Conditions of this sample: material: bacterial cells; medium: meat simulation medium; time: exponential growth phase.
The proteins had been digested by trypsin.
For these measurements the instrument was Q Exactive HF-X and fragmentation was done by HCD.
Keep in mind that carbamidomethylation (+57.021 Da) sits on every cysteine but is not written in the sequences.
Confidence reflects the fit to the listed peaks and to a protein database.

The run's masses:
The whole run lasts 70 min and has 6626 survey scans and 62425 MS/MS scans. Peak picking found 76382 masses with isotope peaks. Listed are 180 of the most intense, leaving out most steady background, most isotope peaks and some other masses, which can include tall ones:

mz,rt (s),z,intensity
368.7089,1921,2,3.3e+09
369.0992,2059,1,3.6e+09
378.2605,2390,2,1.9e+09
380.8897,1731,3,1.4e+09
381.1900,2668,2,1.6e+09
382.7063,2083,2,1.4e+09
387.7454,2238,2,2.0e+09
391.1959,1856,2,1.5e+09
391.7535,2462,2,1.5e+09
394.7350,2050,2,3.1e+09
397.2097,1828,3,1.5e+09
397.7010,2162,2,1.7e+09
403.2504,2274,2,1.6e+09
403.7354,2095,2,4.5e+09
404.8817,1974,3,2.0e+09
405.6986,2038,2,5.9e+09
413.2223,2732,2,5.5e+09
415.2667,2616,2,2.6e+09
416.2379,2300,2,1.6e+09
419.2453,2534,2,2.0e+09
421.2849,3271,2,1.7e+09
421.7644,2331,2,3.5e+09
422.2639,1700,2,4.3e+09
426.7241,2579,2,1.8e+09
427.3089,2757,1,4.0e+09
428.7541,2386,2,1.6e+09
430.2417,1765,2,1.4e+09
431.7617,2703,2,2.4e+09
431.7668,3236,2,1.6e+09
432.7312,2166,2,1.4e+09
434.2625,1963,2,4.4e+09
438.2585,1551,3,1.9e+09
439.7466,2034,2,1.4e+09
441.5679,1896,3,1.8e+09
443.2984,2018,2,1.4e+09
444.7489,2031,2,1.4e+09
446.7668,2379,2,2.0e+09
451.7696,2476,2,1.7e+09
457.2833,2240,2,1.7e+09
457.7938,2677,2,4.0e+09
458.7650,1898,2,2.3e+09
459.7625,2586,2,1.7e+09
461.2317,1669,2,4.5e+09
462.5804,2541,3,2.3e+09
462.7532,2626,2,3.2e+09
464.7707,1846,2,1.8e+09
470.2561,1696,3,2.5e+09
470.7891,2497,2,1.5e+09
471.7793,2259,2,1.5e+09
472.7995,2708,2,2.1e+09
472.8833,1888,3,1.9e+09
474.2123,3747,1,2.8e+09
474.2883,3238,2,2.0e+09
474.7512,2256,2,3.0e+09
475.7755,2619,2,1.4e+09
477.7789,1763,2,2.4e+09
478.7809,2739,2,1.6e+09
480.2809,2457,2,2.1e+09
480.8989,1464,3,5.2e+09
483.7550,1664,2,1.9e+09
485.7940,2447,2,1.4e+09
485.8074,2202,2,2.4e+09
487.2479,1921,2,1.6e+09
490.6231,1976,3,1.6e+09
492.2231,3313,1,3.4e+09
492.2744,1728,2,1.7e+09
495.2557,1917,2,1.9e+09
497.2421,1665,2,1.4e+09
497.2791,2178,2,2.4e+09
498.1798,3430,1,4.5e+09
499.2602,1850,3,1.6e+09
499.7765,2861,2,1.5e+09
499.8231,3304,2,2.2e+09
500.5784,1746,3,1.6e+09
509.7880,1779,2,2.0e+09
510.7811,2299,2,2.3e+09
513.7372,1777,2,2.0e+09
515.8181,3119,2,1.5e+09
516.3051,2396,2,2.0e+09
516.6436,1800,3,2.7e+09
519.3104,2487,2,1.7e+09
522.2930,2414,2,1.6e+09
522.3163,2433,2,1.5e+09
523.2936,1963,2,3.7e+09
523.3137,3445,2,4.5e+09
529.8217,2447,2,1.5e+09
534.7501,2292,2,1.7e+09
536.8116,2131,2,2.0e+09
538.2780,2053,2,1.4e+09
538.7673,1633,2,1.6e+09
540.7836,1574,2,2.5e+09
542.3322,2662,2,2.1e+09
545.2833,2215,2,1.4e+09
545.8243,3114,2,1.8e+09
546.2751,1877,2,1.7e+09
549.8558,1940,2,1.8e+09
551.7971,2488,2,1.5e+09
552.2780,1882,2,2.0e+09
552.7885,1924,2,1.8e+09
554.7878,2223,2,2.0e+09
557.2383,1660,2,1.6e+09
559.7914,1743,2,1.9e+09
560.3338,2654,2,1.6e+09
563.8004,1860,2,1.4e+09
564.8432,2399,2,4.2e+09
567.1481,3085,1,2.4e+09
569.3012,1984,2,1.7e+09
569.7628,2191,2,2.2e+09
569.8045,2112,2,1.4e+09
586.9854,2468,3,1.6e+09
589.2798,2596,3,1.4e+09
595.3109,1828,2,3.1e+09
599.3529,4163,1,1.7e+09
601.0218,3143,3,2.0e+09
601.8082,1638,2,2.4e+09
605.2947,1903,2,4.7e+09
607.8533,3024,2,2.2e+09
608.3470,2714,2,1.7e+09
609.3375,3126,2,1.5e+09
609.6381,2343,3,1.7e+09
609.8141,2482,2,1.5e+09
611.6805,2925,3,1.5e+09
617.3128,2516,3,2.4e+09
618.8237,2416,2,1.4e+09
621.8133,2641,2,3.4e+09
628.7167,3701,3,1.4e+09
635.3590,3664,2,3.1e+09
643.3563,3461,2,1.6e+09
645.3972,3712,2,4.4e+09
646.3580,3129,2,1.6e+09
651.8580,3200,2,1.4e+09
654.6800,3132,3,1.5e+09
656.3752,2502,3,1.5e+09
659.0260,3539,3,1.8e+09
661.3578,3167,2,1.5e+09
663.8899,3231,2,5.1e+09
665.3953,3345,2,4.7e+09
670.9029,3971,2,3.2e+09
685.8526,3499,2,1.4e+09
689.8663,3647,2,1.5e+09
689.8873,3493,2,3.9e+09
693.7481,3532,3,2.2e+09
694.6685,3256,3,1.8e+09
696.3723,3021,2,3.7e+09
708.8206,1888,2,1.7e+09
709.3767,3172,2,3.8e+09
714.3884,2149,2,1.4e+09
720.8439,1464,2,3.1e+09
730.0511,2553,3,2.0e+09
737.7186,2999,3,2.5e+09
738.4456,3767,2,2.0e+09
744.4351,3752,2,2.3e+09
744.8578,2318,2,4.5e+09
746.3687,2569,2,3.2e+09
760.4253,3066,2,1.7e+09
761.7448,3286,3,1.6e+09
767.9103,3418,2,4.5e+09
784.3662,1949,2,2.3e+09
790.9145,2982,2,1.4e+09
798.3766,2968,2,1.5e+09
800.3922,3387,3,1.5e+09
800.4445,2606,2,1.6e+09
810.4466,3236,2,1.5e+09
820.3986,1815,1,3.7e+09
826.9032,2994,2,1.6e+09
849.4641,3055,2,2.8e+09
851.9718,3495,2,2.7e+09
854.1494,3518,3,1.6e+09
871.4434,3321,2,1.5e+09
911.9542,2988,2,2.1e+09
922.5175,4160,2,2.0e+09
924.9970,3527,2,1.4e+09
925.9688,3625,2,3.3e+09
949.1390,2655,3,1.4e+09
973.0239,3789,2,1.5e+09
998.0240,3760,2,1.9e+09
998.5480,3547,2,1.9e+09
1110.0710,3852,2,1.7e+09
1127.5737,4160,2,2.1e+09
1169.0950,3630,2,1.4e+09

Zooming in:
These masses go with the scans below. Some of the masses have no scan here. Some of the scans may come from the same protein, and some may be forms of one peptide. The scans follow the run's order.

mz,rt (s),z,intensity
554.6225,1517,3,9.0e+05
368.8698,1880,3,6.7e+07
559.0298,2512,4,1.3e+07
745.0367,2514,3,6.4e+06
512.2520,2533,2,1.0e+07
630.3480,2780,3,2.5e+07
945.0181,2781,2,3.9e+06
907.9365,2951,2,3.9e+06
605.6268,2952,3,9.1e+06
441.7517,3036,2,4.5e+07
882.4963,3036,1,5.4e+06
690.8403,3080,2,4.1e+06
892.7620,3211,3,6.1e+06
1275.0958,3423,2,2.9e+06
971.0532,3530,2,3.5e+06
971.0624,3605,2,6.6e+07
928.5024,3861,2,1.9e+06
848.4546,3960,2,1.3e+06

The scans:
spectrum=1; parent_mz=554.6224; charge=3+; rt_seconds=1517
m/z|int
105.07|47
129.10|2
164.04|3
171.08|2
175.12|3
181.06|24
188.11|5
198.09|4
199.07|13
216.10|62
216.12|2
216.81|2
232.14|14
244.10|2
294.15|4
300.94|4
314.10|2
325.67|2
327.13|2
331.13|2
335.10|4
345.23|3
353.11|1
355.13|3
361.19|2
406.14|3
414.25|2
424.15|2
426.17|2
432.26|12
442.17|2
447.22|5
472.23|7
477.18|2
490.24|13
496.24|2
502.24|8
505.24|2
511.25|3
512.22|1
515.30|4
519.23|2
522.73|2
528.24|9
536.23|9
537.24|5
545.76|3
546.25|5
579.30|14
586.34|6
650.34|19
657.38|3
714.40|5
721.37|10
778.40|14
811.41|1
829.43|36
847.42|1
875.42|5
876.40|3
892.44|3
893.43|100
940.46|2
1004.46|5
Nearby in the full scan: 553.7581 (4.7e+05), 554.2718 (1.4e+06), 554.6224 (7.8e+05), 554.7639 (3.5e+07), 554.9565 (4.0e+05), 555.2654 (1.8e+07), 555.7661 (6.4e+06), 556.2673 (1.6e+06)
Assignment: no confident match

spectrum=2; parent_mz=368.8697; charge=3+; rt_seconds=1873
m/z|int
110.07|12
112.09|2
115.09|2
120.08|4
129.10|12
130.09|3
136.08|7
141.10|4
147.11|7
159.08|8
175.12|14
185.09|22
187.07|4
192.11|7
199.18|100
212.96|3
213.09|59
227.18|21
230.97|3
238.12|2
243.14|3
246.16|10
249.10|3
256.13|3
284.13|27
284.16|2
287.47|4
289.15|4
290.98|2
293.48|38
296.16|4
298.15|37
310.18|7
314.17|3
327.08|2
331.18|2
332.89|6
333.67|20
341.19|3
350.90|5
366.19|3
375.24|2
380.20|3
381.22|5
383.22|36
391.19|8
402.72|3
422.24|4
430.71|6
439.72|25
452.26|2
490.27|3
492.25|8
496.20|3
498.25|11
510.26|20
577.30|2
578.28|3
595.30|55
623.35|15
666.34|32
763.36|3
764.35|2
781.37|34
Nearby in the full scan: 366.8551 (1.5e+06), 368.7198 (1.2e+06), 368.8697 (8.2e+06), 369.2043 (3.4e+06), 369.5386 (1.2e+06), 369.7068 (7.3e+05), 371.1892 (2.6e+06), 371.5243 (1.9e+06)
Assignment: LLPDAPDHAR [0.99]
Protein: 3-keto-disaccharide hydrolase domain-containing protein (RAK27_09725, A0AAW9JTQ1)
Annotated peaks: y1 175.12; y2 246.16; y3 383.22; y3^2 192.11; y4 498.25; y5 595.30; y5^2 298.15; y6 666.34; y6^2 333.67; y7 781.37; y7^2 391.19; y8^2 439.72; y8^3 293.48; b2 227.18; y3-17 366.19; y5-18 577.30; y5-17 578.28; y5-18^2 289.15; y7-18 763.36; y7-17 764.35; y8-18^2 430.71; a2 199.18; int. DA-28 159.08; int. PD-28 185.09; int. DA 187.07; int. PD 213.09; int. PDA 284.13; immonium H 110.07; immonium R-17 112.09

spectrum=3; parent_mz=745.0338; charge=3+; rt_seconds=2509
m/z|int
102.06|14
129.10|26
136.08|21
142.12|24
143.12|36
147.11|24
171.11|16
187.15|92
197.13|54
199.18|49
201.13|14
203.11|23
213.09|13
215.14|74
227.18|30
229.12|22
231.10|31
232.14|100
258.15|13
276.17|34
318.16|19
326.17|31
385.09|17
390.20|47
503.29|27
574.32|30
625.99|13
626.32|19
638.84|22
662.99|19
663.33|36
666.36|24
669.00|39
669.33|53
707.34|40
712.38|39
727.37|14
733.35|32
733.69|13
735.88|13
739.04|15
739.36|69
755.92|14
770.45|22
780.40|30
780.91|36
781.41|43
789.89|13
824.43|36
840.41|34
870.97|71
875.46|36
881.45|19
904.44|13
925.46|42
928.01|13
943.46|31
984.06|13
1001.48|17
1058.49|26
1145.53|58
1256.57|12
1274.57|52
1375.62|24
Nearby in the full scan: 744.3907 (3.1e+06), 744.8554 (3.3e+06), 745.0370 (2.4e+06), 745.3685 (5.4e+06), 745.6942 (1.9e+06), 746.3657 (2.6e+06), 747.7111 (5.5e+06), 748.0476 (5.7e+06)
Assignment: IDENNSHFEGIYIRPTN[+0.9840]GR [0.98]
Protein: 3-keto-disaccharide hydrolase domain-containing protein (RAK27_09725, A0AAW9JTQ1)
Annotated peaks: y2 232.14; y10^2 574.32; y11^2 638.84; y12^2 712.38; y13^2 780.91; y14^2 824.43; y15^2 881.45; y16^3 625.99; y17^3 669.00; y18^3 707.34; b2 229.12; b11 1256.57; b17^2 1001.48; a2 201.13; parent-18^3 739.04; parent-17^3 739.36; immonium E 102.06; immonium Y 136.08; y16^3+i 626.32; y17^3+i 669.33; y13^2+i 781.41

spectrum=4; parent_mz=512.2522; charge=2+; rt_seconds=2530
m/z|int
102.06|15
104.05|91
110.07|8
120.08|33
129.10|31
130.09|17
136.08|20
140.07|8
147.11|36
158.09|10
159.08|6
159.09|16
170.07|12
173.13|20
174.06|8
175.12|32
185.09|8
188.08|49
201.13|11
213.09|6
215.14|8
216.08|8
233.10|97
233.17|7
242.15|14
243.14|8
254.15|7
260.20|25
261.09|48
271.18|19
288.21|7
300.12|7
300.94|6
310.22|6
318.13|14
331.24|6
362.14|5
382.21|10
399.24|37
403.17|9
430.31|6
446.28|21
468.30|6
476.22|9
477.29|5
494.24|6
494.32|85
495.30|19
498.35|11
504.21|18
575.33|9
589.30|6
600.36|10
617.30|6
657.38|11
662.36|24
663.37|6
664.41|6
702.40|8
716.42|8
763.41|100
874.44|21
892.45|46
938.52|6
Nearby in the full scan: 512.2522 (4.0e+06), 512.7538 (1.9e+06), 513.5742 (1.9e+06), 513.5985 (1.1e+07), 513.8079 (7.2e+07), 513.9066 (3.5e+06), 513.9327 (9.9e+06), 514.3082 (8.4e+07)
Assignment: METSEWIK [0.99]
Protein: Phage protein (RAK27_16605, A0AAW9K6C5)
Annotated peaks: y1 147.11; y2 260.20; y3 446.28; y4 575.33; y5 662.36; y6 763.41; y7 892.45; b2 261.09; b3 362.14; y1-18 129.10; y1-17 130.09; y7-18 874.44; a2 233.10; int. ETS-18 300.12; int. ETS 318.13; int. SEW 403.17; int. TSEW 504.21; immonium E 102.06; immonium M 104.05; immonium W 159.09

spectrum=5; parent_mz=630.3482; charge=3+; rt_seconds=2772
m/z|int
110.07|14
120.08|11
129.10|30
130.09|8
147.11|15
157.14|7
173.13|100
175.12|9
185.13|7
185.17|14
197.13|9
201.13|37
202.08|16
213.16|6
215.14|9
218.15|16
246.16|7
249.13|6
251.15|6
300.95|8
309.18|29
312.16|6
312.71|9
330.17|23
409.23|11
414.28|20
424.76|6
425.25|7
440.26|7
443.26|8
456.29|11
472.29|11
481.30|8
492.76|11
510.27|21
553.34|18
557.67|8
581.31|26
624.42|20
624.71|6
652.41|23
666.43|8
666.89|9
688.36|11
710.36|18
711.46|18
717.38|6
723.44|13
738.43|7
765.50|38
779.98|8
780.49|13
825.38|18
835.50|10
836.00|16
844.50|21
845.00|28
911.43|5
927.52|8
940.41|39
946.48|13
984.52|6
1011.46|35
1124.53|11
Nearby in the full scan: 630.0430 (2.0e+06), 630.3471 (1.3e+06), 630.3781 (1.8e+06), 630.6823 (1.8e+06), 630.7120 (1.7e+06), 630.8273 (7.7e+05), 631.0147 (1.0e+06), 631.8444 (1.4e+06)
Assignment: VIKDPVILADDEATYAR [0.99]
Protein: 3-keto-disaccharide hydrolase domain-containing protein (RAK27_09725, A0AAW9JTQ1)
Annotated peaks: y1 175.12; y2 246.16; y3 409.23; y4 510.27; y5 581.31; y6 710.36; y7 825.38; y8 940.41; y9 1011.46; y10 1124.53; y13^2 717.38; b2 213.16; b4 456.29; b5 553.34; b6 652.41; b7 765.50; a2 185.17; int. DPV 312.16; int. KDPV 440.26
Likely also present: TVEILKQDLHSPLPVAK, charge 3, m/z 630.04; its peaks: y1 147.11; b2 201.13; y2 218.15; b3 330.17; y4 414.28; b4 443.26; y6 624.42; b8 927.52

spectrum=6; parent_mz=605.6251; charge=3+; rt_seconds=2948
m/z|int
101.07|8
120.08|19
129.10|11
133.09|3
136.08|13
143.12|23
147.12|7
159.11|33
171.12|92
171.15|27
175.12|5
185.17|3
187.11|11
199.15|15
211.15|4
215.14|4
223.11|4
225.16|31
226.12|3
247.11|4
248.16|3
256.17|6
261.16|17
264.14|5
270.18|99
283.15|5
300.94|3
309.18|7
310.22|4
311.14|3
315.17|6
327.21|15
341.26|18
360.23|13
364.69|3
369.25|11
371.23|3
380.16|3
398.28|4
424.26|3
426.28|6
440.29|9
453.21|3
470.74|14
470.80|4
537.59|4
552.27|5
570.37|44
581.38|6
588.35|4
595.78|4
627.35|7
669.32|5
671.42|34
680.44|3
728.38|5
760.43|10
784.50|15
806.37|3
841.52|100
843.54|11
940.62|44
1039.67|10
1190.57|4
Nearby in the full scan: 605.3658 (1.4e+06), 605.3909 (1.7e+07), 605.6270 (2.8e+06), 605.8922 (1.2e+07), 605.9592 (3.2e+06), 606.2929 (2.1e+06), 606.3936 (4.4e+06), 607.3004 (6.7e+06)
Assignment: SVQYFSYPDFKYDR [0.90]
Protein: 3-keto-disaccharide hydrolase domain-containing protein (RAK27_09725, A0AAW9JTQ1)
Annotated peaks: y1 175.12; y3 453.21; y5 728.38; y5^2 364.69; y7^2 470.74; y8^2 552.27; y9 1190.57; y9^2 595.78; y10^2 669.32; b2 187.11; b3 315.17; y12-17^2 806.37; a2 159.11; immonium Q 101.07; immonium F 120.08; immonium Y 136.08

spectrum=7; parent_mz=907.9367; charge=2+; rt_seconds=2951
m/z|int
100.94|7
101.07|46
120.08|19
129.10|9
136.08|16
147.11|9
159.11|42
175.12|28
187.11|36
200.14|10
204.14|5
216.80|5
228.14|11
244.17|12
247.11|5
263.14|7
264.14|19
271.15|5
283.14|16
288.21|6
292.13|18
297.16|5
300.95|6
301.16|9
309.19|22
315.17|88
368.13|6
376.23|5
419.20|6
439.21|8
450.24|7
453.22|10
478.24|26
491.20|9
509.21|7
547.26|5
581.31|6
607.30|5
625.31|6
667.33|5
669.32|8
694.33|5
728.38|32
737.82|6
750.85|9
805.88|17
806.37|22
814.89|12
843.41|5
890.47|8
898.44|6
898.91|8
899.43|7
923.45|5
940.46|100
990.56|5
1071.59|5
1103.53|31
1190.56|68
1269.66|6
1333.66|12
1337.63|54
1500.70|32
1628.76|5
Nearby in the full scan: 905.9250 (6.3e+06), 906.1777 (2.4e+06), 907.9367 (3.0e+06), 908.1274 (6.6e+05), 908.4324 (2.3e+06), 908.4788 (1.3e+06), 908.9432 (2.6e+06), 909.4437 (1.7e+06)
The same neutral mass as scan 6, at another charge and at about the same time. Shared peaks include that scan's b2, b3, y1, y3, y5, y9 and y10^2.
Assignment: SVQYFSYPDFKYDR [0.99]
Protein: 3-keto-disaccharide hydrolase domain-containing protein (RAK27_09725, A0AAW9JTQ1)
Annotated peaks: y1 175.12; y3 453.22; y4 581.31; y5 728.38; y6 843.41; y7 940.46; y8 1103.53; y9 1190.56; y10 1337.63; y10^2 669.32; y11 1500.70; y11^2 750.85; y12 1628.76; y12^2 814.89; b2 187.11; b3 315.17; b4 478.24; b5 625.31; y12-18^2 805.88; y12-17^2 806.37; b3-18 297.16; b5-18 607.30; b6-18 694.33; a2 159.11; a4 450.24; int. VQ-28 200.14; int. VQ 228.14; int. QY-28 264.14; int. QY 292.13; int. QYF 439.21; immonium Q 101.07; immonium F 120.08; immonium Y 136.08

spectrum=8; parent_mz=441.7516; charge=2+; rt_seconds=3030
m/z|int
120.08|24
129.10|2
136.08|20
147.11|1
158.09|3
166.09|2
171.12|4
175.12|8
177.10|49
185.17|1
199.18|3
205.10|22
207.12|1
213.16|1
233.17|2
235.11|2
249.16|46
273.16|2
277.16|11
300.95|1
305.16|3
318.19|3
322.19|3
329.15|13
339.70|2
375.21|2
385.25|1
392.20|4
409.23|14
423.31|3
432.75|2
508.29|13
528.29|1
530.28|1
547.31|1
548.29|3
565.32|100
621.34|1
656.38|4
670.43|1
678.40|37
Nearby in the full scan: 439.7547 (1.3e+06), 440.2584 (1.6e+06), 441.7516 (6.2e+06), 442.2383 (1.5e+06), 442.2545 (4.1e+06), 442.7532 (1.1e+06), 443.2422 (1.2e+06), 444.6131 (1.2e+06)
Assignment: GFIGVSFR [0.99]
Protein: 3-keto-disaccharide hydrolase domain-containing protein (RAK27_09725, A0AAW9JTQ1)
Annotated peaks: y1 175.12; y2 322.19; y3 409.23; y4 508.29; y5 565.32; y6 678.40; y6^2 339.70; b2 205.10; b3 318.19; b4 375.21; y1-17 158.09; y2-17 305.16; y3-17 392.20; y5-18 547.31; y5-17 548.29; a2 177.10; parent-18^2 432.75; int. IG 171.12; int. SF-28 207.12; int. SF 235.11; immonium F 120.08

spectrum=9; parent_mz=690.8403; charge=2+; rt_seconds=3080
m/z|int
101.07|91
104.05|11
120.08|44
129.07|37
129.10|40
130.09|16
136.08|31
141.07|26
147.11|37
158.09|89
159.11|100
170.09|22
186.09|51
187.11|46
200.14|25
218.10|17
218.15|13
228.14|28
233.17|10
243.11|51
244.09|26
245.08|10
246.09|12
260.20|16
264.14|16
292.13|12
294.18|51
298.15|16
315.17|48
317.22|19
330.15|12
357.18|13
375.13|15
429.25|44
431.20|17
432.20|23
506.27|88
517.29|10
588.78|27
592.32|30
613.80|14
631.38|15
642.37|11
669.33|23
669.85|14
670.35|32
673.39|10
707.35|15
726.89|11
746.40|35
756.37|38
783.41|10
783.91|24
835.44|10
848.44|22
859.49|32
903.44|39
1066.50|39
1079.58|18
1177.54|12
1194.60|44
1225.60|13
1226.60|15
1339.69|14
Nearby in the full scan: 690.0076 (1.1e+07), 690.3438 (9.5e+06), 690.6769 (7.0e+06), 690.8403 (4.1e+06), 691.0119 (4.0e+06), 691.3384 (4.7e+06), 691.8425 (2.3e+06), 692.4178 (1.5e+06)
Against scan 7, the neutral mass is about 434.19 Da lighter. The peaks in common include that scan's b2 and b3. Moved by the same mass: that scan's y4 to 147.11 (y1 here), y5 to 294.18 (y2 here), y7 to 506.27 (y4 here), y8 to 669.33 (y5 here), y9 to 756.37 (y6 here).
Assignment: SVQYFSYPDFK [0.99]
Protein: 3-keto-disaccharide hydrolase domain-containing protein (RAK27_09725, A0AAW9JTQ1)
Annotated peaks: y1 147.11; y2 294.18; y4 506.27; y5 669.33; y6 756.37; y7 903.44; y8 1066.50; b2 187.11; b3 315.17; y1-18 129.10; y1-17 130.09; y9-17 1177.54; y9-18^2 588.78; a2 159.11; immonium Q 101.07; immonium F 120.08; immonium Y 136.08

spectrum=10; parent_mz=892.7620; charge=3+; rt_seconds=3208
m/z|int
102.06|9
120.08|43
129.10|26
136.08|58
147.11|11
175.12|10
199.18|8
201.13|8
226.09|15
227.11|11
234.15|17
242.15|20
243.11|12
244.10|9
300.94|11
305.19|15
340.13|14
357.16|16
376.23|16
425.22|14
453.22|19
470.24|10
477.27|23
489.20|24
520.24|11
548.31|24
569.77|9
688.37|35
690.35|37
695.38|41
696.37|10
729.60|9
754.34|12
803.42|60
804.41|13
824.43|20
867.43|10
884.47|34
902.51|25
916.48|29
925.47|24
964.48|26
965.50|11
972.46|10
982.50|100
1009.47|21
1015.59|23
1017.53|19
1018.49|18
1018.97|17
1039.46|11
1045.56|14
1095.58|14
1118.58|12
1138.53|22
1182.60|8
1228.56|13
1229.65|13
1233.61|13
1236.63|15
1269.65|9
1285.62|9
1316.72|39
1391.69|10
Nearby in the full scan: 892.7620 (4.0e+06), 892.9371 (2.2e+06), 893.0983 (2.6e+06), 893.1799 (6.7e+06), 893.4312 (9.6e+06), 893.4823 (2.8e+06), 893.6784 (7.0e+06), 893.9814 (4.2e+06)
Assignment: KEYFQDNNVFSADTTLDGEDVLR [0.90]
Protein: 3-keto-disaccharide hydrolase domain-containing protein (RAK27_09725, A0AAW9JTQ1)
Annotated peaks: y1 175.12; y6 688.37; y8 916.48; y9 1017.53; y10 1118.58; y11 1233.61; y13 1391.69; b8 1039.46; b8^2 520.24; b9 1138.53; b9^2 569.77; y16-18^2 867.43; immonium E 102.06; immonium F 120.08; immonium Y 136.08

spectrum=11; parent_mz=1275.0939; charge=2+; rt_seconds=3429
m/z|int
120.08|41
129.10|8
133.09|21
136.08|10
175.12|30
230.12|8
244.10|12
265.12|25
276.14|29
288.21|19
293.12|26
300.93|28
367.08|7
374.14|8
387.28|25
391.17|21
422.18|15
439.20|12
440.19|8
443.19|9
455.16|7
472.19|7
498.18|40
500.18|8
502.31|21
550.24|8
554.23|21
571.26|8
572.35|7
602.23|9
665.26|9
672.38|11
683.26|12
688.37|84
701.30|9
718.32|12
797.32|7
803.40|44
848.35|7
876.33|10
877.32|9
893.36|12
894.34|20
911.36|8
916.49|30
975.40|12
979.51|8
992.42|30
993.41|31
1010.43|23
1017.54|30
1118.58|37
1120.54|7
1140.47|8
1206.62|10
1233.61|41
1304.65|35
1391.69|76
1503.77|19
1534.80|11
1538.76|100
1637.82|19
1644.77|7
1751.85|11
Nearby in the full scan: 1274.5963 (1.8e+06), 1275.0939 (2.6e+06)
Assignment: EYFQDNNVFSADTTLDGEDVLR picked at isotope +1 [0.99]
Protein: 3-keto-disaccharide hydrolase domain-containing protein (RAK27_09725, A0AAW9JTQ1)
Annotated peaks: y1 175.12; y2 288.21; y3 387.28; y4 502.31; y6 688.37; y7 803.40; y8 916.49; y9 1017.54; y10 1118.58; y11 1233.61; y12 1304.65; y13 1391.69; y14 1538.76; y15 1637.82; y16 1751.85; b2 293.12; b3 440.19; b6 797.32; b7 911.36; b8 1010.43; b3-18 422.18; b4-18 550.24; b5-18 665.26; b7-18 893.36; b7-17 894.34; b8-18 992.42; b8-17 993.41; b9-17 1140.47; a2 265.12; int. QD 244.10; int. FQ 276.14; int. FQD 391.17; int. YFQ 439.20; int. DNNV 443.19; int. QDNN 472.19; int. YFQD 554.23; immonium F 120.08; immonium Y 136.08

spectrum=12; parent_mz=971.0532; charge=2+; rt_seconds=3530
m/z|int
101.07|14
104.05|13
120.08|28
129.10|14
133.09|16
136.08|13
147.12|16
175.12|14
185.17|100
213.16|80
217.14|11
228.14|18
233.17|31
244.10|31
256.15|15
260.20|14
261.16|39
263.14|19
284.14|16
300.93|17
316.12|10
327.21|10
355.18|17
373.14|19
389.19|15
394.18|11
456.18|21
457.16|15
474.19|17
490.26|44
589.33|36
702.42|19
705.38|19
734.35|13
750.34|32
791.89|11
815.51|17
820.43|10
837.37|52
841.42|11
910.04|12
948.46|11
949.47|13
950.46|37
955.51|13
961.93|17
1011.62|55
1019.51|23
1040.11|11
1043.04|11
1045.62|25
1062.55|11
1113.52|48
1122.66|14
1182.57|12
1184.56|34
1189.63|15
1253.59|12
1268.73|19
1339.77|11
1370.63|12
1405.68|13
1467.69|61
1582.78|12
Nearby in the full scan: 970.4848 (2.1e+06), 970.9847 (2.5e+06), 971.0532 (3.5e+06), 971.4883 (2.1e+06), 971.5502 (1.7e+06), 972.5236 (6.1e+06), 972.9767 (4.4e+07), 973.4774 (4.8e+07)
Assignment: LFLNNAEQPVLIVN[+0.9840]DLK [0.95]
Protein: 3-keto-disaccharide hydrolase domain-containing protein (RAK27_09725, A0AAW9JTQ1)
Annotated peaks: y1 147.12; y2 260.20; y4 490.26; y5 589.33; y6 702.42; y7 815.51; y9 1011.62; y11 1268.73; y12 1339.77; b2 261.16; y1-18 129.10; y10-17 1122.66; a2 233.17; immonium Q 101.07; immonium F 120.08

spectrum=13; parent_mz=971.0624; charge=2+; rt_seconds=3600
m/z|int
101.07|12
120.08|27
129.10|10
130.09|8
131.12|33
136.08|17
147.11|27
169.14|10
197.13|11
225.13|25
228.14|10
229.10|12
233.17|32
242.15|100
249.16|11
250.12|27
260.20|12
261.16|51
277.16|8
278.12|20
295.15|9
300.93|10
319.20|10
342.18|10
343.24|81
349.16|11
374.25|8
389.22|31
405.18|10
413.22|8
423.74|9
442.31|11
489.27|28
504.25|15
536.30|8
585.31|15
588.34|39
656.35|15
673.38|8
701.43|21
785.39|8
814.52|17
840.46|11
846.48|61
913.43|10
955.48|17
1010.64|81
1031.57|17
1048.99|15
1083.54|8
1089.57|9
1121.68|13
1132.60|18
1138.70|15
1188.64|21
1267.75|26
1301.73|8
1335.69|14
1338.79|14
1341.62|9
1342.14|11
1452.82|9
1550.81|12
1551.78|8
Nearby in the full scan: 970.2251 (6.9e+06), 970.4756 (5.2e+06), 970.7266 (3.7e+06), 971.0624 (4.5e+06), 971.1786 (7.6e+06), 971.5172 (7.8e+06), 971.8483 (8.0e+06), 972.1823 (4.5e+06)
Assignment: LFLNNAEQPVLIVNDLK picked at isotope +1 [0.99]
Protein: 3-keto-disaccharide hydrolase domain-containing protein (RAK27_09725, A0AAW9JTQ1)
Annotated peaks: y1 147.11; y2 260.20; y4 489.27; y5 588.34; y6 701.43; y7 814.52; y9 1010.64; y10 1138.70; y11 1267.75; y12 1338.79; y13 1452.82; b2 261.16; b3 374.25; y1-18 129.10; y1-17 130.09; y10-17 1121.68; b5-17 585.31; b6-17 656.35; b7-17 785.39; a2 233.17; int. LNN 342.18; int. LNNA 413.22; immonium Q 101.07; immonium F 120.08

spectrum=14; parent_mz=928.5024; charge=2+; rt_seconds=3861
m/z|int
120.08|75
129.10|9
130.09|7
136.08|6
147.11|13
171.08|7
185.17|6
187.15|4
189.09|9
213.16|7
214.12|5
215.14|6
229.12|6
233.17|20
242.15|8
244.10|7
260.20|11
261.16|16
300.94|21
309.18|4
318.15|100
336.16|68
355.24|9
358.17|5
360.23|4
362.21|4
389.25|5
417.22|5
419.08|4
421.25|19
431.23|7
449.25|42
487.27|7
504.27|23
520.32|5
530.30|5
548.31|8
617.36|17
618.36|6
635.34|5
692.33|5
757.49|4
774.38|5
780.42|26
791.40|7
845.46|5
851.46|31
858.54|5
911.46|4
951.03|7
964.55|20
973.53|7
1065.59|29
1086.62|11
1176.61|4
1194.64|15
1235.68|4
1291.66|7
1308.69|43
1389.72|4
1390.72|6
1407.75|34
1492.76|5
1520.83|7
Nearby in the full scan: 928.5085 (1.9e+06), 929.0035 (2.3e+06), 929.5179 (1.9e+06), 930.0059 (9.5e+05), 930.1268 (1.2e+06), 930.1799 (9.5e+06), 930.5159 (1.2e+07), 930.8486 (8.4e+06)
Assignment: STFIVNETLAYIDEIK [0.99]
Protein: Phage protein (RAK27_16605, A0AAW9K6C5)
Annotated peaks: y1 147.11; y2 260.20; y3 389.25; y4 504.27; y5 617.36; y6 780.42; y7 851.46; y8 964.55; y9 1065.59; y10 1194.64; y11 1308.69; y12 1407.75; y13 1520.83; b2 189.09; b3 336.16; b4 449.25; b5 548.31; b7 791.40; y1-18 129.10; y1-17 130.09; y11-17 1291.66; y12-17 1390.72; b2-18 171.08; b3-18 318.15; b4-18 431.23; b5-18 530.30; b7-17 774.38; a4 421.25; a5 520.32; int. IV-28 185.17; int. TL-28 187.15; int. IV 213.16; int. VN 214.12; int. TL 215.14; int. ID 229.12; int. FI-28 233.17; int. NE 244.10; int. FI 261.16; int. IDE 358.17; int. FIV 360.23; int. TFI 362.21; immonium F 120.08; immonium Y 136.08

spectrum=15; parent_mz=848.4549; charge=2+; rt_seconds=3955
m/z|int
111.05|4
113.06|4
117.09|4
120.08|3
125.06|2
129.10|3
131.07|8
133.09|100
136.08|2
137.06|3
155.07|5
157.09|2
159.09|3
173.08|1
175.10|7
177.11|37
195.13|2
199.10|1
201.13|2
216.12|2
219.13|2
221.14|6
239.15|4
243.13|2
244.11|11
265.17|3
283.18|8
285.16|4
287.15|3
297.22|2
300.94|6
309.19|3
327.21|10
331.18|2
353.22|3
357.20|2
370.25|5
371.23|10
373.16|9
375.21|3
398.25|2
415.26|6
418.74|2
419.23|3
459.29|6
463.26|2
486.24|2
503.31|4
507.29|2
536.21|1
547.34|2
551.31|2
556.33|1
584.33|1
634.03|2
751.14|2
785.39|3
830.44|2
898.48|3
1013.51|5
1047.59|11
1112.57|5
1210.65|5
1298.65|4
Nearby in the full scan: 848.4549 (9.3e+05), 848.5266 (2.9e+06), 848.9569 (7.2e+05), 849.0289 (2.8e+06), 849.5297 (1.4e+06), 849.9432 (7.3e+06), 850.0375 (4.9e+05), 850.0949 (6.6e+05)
Assignment: GGIGLWVDIGTEGFFK [0.90]
Protein: 3-keto-disaccharide hydrolase domain-containing protein (RAK27_09725, A0AAW9JTQ1)
Annotated peaks: y7 785.39; y8 898.48; y9 1013.51; y10 1112.57; y11 1298.65; b4 285.16; b5 398.25; b6 584.33; y1-18 129.10; a5 370.25; a6 556.33; immonium F 120.08; immonium W 159.09

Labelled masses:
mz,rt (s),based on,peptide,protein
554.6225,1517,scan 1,unknown,-
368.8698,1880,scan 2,LLPDAPDHAR,3-keto-disaccharide hydrolase domain-containing protein (A0AAW9JTQ1)
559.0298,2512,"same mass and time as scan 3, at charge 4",IDENNSHFEGIYIRPTN[+0.9840]GR,3-keto-disaccharide hydrolase domain-containing protein (A0AAW9JTQ1)
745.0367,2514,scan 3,IDENNSHFEGIYIRPTN[+0.9840]GR,3-keto-disaccharide hydrolase domain-containing protein (A0AAW9JTQ1)
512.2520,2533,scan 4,METSEWIK,Phage protein (A0AAW9K6C5)
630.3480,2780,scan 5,VIKDPVILADDEATYAR,3-keto-disaccharide hydrolase domain-containing protein (A0AAW9JTQ1)
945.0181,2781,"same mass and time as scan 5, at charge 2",VIKDPVILADDEATYAR,3-keto-disaccharide hydrolase domain-containing protein (A0AAW9JTQ1)
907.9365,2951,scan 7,SVQYFSYPDFKYDR,3-keto-disaccharide hydrolase domain-containing protein (A0AAW9JTQ1)
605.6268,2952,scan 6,SVQYFSYPDFKYDR,3-keto-disaccharide hydrolase domain-containing protein (A0AAW9JTQ1)
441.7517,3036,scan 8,GFIGVSFR,3-keto-disaccharide hydrolase domain-containing protein (A0AAW9JTQ1)
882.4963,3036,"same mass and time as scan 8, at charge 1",GFIGVSFR,3-keto-disaccharide hydrolase domain-containing protein (A0AAW9JTQ1)
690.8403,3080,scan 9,SVQYFSYPDFK,3-keto-disaccharide hydrolase domain-containing protein (A0AAW9JTQ1)
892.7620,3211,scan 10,KEYFQDNNVFSADTTLDGEDVLR,3-keto-disaccharide hydrolase domain-containing protein (A0AAW9JTQ1)
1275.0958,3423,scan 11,EYFQDNNVFSADTTLDGEDVLR picked at isotope +1,3-keto-disaccharide hydrolase domain-containing protein (A0AAW9JTQ1)
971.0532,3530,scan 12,LFLNNAEQPVLIVN[+0.9840]DLK,3-keto-disaccharide hydrolase domain-containing protein (A0AAW9JTQ1)
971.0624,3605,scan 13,LFLNNAEQPVLIVNDLK picked at isotope +1,3-keto-disaccharide hydrolase domain-containing protein (A0AAW9JTQ1)
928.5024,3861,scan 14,STFIVNETLAYIDEIK,Phage protein (A0AAW9K6C5)
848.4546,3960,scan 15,GGIGLWVDIGTEGFFK,3-keto-disaccharide hydrolase domain-containing protein (A0AAW9JTQ1)

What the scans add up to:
- Scans 2, 3, 5, 6, 7, 8, 9, 10, 11, 12, 13 and 15: 10 peptides of 3-keto-disaccharide hydrolase domain-containing protein (RAK27_09725, A0AAW9JTQ1). These scans cover residues 8-47, 66-102, 112-125, 159-175 and 182-197 of its 204 residues.
- Scans 4 and 14: 2 peptides of Phage protein (RAK27_16605, A0AAW9K6C5). These scans cover residues 1-8 and 20-35 of its 61 residues.